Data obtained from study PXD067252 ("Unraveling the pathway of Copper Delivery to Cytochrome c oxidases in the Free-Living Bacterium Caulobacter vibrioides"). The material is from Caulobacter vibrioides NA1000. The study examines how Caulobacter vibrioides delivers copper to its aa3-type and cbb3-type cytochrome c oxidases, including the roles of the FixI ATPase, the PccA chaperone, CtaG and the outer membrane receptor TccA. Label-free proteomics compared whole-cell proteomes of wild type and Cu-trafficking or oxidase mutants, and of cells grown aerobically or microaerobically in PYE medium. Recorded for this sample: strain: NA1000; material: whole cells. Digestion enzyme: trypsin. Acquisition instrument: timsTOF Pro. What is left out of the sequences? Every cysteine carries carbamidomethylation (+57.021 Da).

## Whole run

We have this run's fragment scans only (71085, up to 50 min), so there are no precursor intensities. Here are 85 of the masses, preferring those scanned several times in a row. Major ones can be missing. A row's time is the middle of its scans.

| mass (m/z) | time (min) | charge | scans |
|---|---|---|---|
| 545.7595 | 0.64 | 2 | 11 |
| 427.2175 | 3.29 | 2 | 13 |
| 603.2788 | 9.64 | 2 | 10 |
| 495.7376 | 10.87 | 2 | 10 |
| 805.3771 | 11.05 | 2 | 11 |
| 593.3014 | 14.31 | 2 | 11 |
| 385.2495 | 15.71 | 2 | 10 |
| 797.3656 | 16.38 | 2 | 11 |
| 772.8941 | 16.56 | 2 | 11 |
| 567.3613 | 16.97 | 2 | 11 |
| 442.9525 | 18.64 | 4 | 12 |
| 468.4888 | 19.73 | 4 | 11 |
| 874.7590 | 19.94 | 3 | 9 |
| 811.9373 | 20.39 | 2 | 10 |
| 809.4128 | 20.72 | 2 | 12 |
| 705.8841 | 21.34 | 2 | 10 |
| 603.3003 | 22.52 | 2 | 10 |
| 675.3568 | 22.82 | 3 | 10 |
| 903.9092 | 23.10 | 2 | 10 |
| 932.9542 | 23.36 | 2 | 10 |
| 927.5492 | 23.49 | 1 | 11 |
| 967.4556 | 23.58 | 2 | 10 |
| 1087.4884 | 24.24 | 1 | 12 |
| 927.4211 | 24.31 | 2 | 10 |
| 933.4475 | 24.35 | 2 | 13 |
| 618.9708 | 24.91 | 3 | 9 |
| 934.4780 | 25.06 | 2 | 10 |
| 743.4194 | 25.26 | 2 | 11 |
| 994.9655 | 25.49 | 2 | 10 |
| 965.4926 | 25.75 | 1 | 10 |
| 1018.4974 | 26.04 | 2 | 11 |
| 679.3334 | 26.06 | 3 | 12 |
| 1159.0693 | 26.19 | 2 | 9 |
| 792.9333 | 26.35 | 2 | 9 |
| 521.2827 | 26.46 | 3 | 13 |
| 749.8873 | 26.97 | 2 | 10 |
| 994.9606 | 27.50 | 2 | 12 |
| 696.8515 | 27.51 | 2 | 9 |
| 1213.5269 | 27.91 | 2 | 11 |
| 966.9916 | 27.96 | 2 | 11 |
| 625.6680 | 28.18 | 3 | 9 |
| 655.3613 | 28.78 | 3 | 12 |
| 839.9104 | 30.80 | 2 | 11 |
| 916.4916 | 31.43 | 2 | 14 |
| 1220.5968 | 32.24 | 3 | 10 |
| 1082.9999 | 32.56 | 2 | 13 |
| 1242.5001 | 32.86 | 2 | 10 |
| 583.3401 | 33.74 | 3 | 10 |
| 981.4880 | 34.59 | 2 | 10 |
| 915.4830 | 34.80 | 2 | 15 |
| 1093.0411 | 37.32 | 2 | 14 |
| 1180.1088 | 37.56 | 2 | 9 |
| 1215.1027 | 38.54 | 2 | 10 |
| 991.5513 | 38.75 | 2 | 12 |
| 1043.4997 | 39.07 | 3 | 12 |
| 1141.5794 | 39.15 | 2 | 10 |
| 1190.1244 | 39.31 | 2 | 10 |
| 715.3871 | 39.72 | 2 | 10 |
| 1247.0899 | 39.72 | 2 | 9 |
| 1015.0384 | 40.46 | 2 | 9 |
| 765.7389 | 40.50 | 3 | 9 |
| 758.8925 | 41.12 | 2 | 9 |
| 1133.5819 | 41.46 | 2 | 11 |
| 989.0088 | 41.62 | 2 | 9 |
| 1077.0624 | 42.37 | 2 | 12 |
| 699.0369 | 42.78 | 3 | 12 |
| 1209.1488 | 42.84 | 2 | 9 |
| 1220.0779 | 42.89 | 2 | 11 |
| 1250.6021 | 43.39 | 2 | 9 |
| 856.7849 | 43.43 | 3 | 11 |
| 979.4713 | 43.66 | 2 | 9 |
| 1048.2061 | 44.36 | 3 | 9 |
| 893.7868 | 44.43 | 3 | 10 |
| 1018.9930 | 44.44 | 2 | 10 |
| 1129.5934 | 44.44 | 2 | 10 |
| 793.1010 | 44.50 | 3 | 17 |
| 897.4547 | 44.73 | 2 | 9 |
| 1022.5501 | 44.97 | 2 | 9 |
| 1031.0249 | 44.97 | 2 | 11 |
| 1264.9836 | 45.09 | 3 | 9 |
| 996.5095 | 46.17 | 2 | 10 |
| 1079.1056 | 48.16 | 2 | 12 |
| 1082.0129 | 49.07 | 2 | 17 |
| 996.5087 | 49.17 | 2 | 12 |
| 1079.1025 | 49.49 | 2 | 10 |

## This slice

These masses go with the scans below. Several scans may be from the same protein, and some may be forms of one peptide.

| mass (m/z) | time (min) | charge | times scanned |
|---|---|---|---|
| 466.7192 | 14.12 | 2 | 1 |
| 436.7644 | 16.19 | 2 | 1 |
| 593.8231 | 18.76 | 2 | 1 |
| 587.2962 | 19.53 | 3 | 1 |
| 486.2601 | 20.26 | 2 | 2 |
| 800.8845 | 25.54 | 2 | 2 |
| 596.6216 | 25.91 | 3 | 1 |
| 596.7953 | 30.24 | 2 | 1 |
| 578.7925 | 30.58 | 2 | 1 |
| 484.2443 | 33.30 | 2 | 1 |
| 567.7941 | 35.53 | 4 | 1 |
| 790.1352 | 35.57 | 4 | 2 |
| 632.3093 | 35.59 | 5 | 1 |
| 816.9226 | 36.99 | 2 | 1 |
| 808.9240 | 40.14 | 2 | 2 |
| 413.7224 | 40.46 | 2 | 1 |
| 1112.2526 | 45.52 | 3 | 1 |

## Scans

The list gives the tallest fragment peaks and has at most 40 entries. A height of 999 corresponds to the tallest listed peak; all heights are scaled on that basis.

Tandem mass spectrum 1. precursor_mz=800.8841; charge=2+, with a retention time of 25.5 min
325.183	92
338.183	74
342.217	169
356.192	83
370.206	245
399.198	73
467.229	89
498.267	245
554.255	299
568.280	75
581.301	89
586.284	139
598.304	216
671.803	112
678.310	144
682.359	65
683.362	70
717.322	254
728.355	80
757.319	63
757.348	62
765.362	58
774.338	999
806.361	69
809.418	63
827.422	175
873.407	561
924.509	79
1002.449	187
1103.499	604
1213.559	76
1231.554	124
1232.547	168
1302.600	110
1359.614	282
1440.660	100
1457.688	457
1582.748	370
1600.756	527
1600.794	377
What it could be:
1. AAVGAQTEVGYSEYR, 99%
Protein: Lipoprotein (CCNA_01344, A0A0H3C7V0)
Ions assigned:
- 774.338: y6
- 1103.499: y9
- 873.407: y7
- 1600.756: precursor
- 554.255: y4
- 1359.614: y12
- 717.322: y5
- 370.206: b5
- 498.267: b6
- 1002.449: y8
- 827.422: b9
- 1232.547: y10 isotope
- 1231.554: y10
- 671.803: y12-NH3 2+
- 1302.600: y11
- 1440.660: y13-H2O
- 467.229: y3
- 581.301: b7-H2O
- 356.192: int. VGAQ
- 728.355: b8
- 338.183: y2
- 809.418: b9-H2O
- 757.319: y6-NH3
- 765.362: y14 2+

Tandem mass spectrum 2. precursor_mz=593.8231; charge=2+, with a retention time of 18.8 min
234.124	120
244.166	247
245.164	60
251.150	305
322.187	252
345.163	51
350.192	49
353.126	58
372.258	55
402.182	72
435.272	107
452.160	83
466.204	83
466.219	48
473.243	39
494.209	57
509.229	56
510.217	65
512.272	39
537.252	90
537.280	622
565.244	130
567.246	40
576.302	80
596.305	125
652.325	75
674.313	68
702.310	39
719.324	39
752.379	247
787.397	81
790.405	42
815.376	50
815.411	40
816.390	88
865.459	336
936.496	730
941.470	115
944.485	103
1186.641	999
What it could be:
1. LHALCGYKPK, 99%
Protein: UDP-N-acetylglucosamine 4-epimerase (CCNA_02463, A0A0H3CC61)
Ions assigned:
- 1186.641: precursor
- 936.496: y8
- 537.280: y9 2+
- 865.459: y7
- 251.150: b2
- 322.187: b3
- 752.379: y6
- 244.166: y2
- 435.272: b4
- 652.325: b6
- 402.182: int. ALCG
- 494.209: int. LCGY
- 372.258: y3

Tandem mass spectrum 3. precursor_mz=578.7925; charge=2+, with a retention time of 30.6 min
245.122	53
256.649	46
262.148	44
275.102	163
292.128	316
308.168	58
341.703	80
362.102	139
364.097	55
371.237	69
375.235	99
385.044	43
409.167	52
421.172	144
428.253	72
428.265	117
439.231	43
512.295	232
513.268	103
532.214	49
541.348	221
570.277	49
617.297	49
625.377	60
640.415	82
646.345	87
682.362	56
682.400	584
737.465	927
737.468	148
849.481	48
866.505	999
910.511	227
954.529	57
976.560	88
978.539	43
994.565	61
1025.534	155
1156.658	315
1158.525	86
What it could be:
1. MDDIGLHLSR, 99%
Protein: Conserved membrane spanning protein (CCNA_01502, A0A0H3C885)
Ions assigned:
- 682.400: y6
- 512.295: y4
- 910.511: y8
- 1025.534: y9
- 362.102: b3
- 513.268: y9 2+
- 375.235: y3
- 341.703: y6 2+
- 625.377: y5
- 245.122: y2-NH3
- 570.277: precursor-NH3 2+
- 532.214: b5
- 262.148: y2

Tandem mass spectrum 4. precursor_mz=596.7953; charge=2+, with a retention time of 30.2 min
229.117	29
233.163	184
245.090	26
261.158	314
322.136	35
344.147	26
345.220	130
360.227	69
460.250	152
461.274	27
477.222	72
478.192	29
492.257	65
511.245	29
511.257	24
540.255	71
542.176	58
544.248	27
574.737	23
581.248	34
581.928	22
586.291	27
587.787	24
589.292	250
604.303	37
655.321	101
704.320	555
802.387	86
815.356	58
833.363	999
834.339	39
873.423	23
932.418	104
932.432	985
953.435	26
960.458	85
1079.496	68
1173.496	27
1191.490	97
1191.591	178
What it could be:
1. LFVEDEDAVR, 99%
Protein: histidine kinase (cckA, A0A0H3C8Q4)
Ions assigned:
- 833.363: y7
- 932.432: y8
- 704.320: y6
- 261.158: b2
- 589.292: y5
- 233.163: a2
- 460.250: y4
- 345.220: y3
- 540.255: y9 2+
- 360.227: b3
- 1079.496: y9
- 815.356: y7-H2O
- 604.303: b5
- 229.117: int. VE
- 586.291: b5-H2O
- 344.147: y6-NH3 2+
- 587.787: precursor-H2O 2+

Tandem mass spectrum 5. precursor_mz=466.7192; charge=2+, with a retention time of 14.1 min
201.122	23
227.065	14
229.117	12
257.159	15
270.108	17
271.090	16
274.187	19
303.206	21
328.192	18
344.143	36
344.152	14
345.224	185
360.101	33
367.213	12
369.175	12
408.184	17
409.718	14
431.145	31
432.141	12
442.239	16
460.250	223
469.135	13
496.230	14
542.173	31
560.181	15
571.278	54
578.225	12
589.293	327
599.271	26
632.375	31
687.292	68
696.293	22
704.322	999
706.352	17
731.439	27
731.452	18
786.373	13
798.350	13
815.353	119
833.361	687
Relative to scan 4, the neutral mass is about 260.15 Da lighter. Shared peaks include that scan's y3, y4, y5, y6 and y7. Shifted by that mass: that scan's b5 to 344.143 (b3 here).
What it could be:
1. VEDEDAVR, 99%
Protein: histidine kinase (cckA, A0A0H3C8Q4)
Ions assigned:
- 704.322: y6
- 833.361: y7
- 589.293: y5
- 460.250: y4
- 345.224: y3
- 815.353: y7-H2O
- 687.292: y6-NH3
- 571.278: y5-H2O
- 344.143: b3
- 360.101: int. DED
- 201.122: a2
- 274.187: y2
- 328.192: y3-NH3
- 408.184: y7-H2O 2+
- 442.239: y4-H2O
- 257.159: y2-NH3
- 344.152: y6-NH3 2+
- 229.117: b2

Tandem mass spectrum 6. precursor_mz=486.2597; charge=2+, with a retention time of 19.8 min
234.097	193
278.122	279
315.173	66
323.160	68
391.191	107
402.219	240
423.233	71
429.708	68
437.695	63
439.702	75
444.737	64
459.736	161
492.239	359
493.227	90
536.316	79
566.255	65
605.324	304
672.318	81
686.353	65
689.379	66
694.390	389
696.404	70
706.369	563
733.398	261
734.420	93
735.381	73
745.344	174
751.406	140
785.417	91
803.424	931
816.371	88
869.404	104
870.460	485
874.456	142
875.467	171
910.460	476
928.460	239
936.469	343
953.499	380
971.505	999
What it could be:
1. PAPTLTTDR, 99%
Protein: Ribosomal-protein-alanine acetyltransferase (CCNA_01137, A0A0H3C8Q8)
Ions assigned:
- 971.505: precursor
- 803.424: y7
- 706.369: y6
- 492.239: y4
- 605.324: y5
- 402.219: y7 2+
- 874.456: y8
- 391.191: y3
- 785.417: y7-H2O

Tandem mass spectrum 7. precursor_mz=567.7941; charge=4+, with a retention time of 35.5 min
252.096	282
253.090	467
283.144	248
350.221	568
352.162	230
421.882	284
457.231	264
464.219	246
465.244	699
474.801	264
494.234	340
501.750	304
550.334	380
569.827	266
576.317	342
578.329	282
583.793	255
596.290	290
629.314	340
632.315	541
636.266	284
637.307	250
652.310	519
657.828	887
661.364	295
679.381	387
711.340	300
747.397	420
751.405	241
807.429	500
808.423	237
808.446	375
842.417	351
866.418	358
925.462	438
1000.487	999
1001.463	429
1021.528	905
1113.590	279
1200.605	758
What it could be:
1. IVHDITAGFGGSISAEHGLGAMK, 99%
Protein: FAD/FMN-containing dehydrogenase (CCNA_03500, A0A0H3CD86)
Ions assigned:
- 1000.487: y10
- 657.828: y14 2+
- 1200.605: y12
- 465.244: b4
- 350.221: b3
- 807.429: b8
- 679.381: b6
- 550.334: a5
- 866.418: b18-H2O 2+
- 842.417: y8
- 576.317: y6
- 629.314: y13 2+
- 661.364: b6-H2O
- 578.329: b5
- 457.231: y9 2+
- 352.162: int. VHD

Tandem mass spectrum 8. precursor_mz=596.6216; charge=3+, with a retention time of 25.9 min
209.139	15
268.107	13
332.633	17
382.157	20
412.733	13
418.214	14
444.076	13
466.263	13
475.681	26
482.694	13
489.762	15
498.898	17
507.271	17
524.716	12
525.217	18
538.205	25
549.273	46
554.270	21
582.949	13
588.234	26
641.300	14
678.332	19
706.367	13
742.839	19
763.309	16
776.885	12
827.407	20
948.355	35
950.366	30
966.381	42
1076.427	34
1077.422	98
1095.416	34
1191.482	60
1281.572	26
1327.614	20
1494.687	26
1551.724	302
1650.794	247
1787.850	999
What it could be:
1. HVGGRPFTEEESWTR, 90%
Protein: Ribosomal-protein-alanine acetyltransferase (CCNA_01137, A0A0H3C8Q8)
Ions assigned:
- 1787.850: precursor
- 1551.724: y13
- 1650.794: y14
- 549.273: y4
- 1281.572: y10
- 1494.687: y12
- 678.332: y5
- 507.271: b5
- 209.139: a2
- 641.300: y10 2+
- 418.214: b8-NH3 2+

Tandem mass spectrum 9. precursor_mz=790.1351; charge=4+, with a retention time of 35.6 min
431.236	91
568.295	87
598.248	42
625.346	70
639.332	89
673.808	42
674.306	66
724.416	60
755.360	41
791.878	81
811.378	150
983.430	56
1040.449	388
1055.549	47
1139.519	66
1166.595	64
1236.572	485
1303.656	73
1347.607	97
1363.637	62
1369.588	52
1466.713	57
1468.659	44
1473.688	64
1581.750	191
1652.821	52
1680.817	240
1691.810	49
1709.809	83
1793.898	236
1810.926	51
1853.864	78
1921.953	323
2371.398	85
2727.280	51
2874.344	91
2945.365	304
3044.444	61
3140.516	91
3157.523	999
What it could be:
1. IVAFGHVGDGNVHYDVLQPVGGDGDAHGAQR, 99%
Protein: FAD/FMN-containing dehydrogenase (CCNA_03500, A0A0H3CD86)
Ions assigned:
- 3157.523: precursor
- 1236.572: y13
- 1040.449: y11
- 1921.953: b18
- 2945.365: y29
- 1680.817: b16
- 1793.898: b17
- 1581.750: b15
- 811.378: y8
- 1347.607: y14-NH3
- 2874.344: y28
- 431.236: y4
- 639.332: y6
- 568.295: y5
- 1303.656: b13
- 625.346: b6
- 674.306: y14-NH3 2+
- 1139.519: y12
- 1166.595: b12
- 3044.444: y30
- 724.416: b7
- 1466.713: b14
- 983.430: y10
- 1652.821: a16
- 2727.280: b27
- 1691.810: y17
- 673.808: y14-H2O 2+

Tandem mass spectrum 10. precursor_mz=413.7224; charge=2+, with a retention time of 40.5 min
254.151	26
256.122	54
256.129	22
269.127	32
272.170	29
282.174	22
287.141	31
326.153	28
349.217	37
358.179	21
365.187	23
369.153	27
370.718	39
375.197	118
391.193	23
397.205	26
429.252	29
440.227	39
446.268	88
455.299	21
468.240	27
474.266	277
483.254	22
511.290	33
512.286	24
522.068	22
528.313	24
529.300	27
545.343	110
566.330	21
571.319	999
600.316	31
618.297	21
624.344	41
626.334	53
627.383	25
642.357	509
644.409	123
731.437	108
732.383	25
What it could be:
1. SPAPVAER, 95%
Protein: histidine kinase (cckA, A0A0H3C8Q4)
Ions assigned:
- 571.319: y5
- 642.357: y6
- 474.266: y4
- 375.197: y3
- 624.344: y6-H2O
- 397.205: int. PVAE
- 256.129: b3

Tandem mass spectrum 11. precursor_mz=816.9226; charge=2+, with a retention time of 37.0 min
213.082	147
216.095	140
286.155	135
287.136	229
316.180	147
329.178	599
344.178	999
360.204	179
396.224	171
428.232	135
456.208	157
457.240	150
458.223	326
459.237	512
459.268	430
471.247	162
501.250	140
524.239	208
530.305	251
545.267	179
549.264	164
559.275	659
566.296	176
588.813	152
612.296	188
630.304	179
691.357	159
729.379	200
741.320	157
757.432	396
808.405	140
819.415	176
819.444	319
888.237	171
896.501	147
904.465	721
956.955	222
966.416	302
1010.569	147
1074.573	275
What it could be:
1. SQLETAVM[+15.9949]NLAVNAR, 99%
Protein: histidine kinase (cckA, A0A0H3C8Q4)
Ions assigned:
- 904.465: y8
- 559.275: b5
- 329.178: b3
- 459.268: y4
- 757.432: y7
- 458.223: b4
- 1074.573: y10
- 530.305: y5
- 729.379: b7
- 612.296: b6-H2O
- 360.204: y3
- 630.304: b6
- 1010.569: y10-CH4SO
- 216.095: b2
- 808.405: precursor-NH3 2+

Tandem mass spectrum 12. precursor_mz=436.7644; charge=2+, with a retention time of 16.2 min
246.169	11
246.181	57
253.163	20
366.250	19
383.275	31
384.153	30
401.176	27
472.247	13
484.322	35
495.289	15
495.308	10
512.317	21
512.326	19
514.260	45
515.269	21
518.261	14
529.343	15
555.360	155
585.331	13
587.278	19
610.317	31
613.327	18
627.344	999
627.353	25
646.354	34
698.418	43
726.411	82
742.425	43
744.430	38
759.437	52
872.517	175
What it could be:
1. LLREDVK, 99%
Protein: histidine kinase (cckA, A0A0H3C8Q4)
Ions assigned:
- 627.344: b5
- 872.517: precursor
- 726.411: b6
- 246.181: y2
- 759.437: y6
- 514.260: int. LRED
- 698.418: a6
- 484.322: a4
- 646.354: y5
- 610.317: b5-NH3
- 383.275: b3
- 401.176: int. RED
- 512.317: b4
- 366.250: b3-NH3
- 495.289: b4-NH3

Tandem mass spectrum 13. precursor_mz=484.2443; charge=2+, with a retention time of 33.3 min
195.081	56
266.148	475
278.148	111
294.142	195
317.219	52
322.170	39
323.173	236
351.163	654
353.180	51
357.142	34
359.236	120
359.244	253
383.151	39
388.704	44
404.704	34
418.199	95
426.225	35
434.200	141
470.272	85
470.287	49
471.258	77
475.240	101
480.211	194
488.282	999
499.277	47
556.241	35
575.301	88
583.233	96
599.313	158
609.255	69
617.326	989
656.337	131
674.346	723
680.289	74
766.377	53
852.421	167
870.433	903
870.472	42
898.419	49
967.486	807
What it could be:
1. TSYDAAAIR, 90%
Protein: Competence protein CoiA-like family protein (B7Z12_09395, A0A258D798)
Ions assigned:
- 967.486: precursor
- 359.244: y3
- 599.313: y6-NH3
- 475.240: precursor-H2O 2+
- 680.289: b7
- 609.255: b6

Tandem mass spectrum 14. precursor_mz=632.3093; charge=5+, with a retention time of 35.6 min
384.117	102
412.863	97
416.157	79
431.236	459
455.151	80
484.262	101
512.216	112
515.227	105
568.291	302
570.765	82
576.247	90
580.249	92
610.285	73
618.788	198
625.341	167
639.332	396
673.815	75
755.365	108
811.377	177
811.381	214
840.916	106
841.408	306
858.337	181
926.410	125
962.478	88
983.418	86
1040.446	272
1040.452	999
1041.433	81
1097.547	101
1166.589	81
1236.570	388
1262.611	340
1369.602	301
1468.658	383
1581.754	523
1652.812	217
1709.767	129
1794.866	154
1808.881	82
The same neutral mass as scan 9, at another charge and at about the same time. Shared peaks include scan 9's b15, y4, y5, y6, y8, y10, y11 and y13.
What it could be:
1. IVAFGHVGDGNVHYDVLQPVGGDGDAHGAQR, 90%
Protein: FAD/FMN-containing dehydrogenase (CCNA_03500, A0A0H3CD86)
Ions assigned:
- 1040.452: y11
- 1581.754: b15
- 431.236: y4
- 639.332: y6
- 1236.570: y13
- 568.291: y5
- 811.381: y8
- 618.788: y13 2+
- 625.341: b6
- 926.410: y9
- 512.216: y11-NH3 2+
- 840.916: b16 2+
- 515.227: int. VHYD
- 412.863: y13 3+
- 983.418: y10
- 1166.589: b12
- 416.157: int. HYD
- 673.815: y14-H2O 2+
- 610.285: y13-NH3 2+

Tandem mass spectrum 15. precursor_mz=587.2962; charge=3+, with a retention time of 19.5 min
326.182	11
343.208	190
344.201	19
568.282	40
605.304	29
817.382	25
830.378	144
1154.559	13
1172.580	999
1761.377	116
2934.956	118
What it could be: unassigned
Seems to contain ions of: ARQPDFDPAR (2+), giving y3 343.208, b5 568.282, y5 605.304, y7 817.382, b7 830.378

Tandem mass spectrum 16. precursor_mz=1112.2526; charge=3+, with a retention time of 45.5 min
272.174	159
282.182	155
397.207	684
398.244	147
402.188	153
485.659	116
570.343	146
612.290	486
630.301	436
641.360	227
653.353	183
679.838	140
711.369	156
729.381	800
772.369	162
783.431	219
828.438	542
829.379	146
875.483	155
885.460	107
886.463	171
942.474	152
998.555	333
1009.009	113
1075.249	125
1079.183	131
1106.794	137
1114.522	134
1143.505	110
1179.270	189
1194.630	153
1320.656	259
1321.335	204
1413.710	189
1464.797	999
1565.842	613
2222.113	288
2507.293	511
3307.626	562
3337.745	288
What it could be:
1. STAEVAAVVGICAAEGVAITPQGGNTGLVAGQIPR, 90%
Protein: FAD/FMN-containing dehydrogenase (CCNA_03500, A0A0H3CD86)
Ions assigned:
- 1464.797: y15
- 729.381: b8
- 1565.842: y16
- 828.438: b9
- 2507.293: y26
- 612.290: b7-H2O
- 630.301: b7
- 998.555: b11
- 783.431: y16 2+
- 272.174: y2
- 711.369: b8-H2O
- 875.483: y18 2+
- 570.343: y5
- 885.460: b10

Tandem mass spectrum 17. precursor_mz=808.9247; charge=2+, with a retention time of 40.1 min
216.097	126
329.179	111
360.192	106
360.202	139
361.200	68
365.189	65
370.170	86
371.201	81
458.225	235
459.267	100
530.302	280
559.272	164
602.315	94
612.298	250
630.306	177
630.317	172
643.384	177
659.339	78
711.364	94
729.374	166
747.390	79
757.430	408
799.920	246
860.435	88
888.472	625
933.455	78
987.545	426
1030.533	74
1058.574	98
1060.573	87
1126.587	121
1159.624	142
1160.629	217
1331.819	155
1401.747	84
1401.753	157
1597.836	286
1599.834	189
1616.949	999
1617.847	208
Compared with scan 11, the neutral mass is about 16.00 Da lighter. Shared peaks include scan 11's b4, b5, b6, b7, y3, y4, y5 and y7. Moved by the same mass: scan 11's y8 to 888.472, y10 to 1058.574.
What it could be:
1. SQLETAVMNLAVNAR, 99%
Protein: histidine kinase (cckA, A0A0H3C8Q4)
Ions assigned:
- 888.472: y8
- 987.545: y9
- 757.430: y7
- 530.302: y5
- 612.298: b6-H2O
- 799.920: precursor-H2O 2+
- 458.225: b4
- 643.384: y6
- 630.306: b6
- 729.374: b7
- 559.272: b5
- 1401.753: y13
- 1159.624: y11
- 360.202: y3
- 216.097: b2
- 329.179: b3
- 459.267: y4
- 1058.574: y10
- 602.315: a6
- 711.364: b7-H2O

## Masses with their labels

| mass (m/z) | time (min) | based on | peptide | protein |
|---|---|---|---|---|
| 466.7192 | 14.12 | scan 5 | VEDEDAVR | cckA |
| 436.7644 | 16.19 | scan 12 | LLREDVK | cckA |
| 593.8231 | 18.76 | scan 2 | LHALCGYKPK | UDP-N-acetylglucosamine 4-epimerase (A0A0H3CC61) |
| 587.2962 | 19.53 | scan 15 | not assigned | - |
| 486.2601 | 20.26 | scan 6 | PAPTLTTDR | Ribosomal-protein-alanine acetyltransferase (A0A0H3C8Q8) |
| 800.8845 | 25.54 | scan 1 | AAVGAQTEVGYSEYR | Lipoprotein (A0A0H3C7V0) |
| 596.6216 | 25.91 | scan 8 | HVGGRPFTEEESWTR | Ribosomal-protein-alanine acetyltransferase (A0A0H3C8Q8) |
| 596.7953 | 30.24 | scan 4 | LFVEDEDAVR | cckA |
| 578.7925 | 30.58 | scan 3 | MDDIGLHLSR | Conserved membrane spanning protein (A0A0H3C885) |
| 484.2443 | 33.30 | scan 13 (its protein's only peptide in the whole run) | TSYDAAAIR | Competence protein CoiA-like family protein (A0A258D798) (rests on one peptide) |
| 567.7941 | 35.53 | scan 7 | IVHDITAGFGGSISAEHGLGAMK | FAD/FMN-containing dehydrogenase (A0A0H3CD86) |
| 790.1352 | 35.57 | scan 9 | IVAFGHVGDGNVHYDVLQPVGGDGDAHGAQR | FAD/FMN-containing dehydrogenase (A0A0H3CD86) |
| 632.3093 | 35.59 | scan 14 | IVAFGHVGDGNVHYDVLQPVGGDGDAHGAQR | FAD/FMN-containing dehydrogenase (A0A0H3CD86) |
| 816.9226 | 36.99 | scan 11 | SQLETAVM[+15.9949]NLAVNAR | cckA |
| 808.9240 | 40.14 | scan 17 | SQLETAVMNLAVNAR | cckA |
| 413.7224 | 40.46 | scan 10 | SPAPVAER | cckA |
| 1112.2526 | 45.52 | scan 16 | STAEVAAVVGICAAEGVAITPQGGNTGLVAGQIPR | FAD/FMN-containing dehydrogenase (A0A0H3CD86) |

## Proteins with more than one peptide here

- Scans 4, 5, 10, 11, 12 and 17: 5 peptides of histidine kinase (cckA, A0A0H3C8Q4). These scans cover residues 182-189, 399-405, 422-436 and 574-583 of its 691 residues.
- Scans 6 and 8: 2 peptides of Ribosomal-protein-alanine acetyltransferase (CCNA_01137, A0A0H3C8Q8). These scans cover residues 2-10 and 36-50 of its 173 residues.
- Scans 7, 9, 14 and 16: 3 peptides of FAD/FMN-containing dehydrogenase (CCNA_03500, A0A0H3CD86). These scans cover residues 52-86, 376-406 and 412-434 of its 469 residues.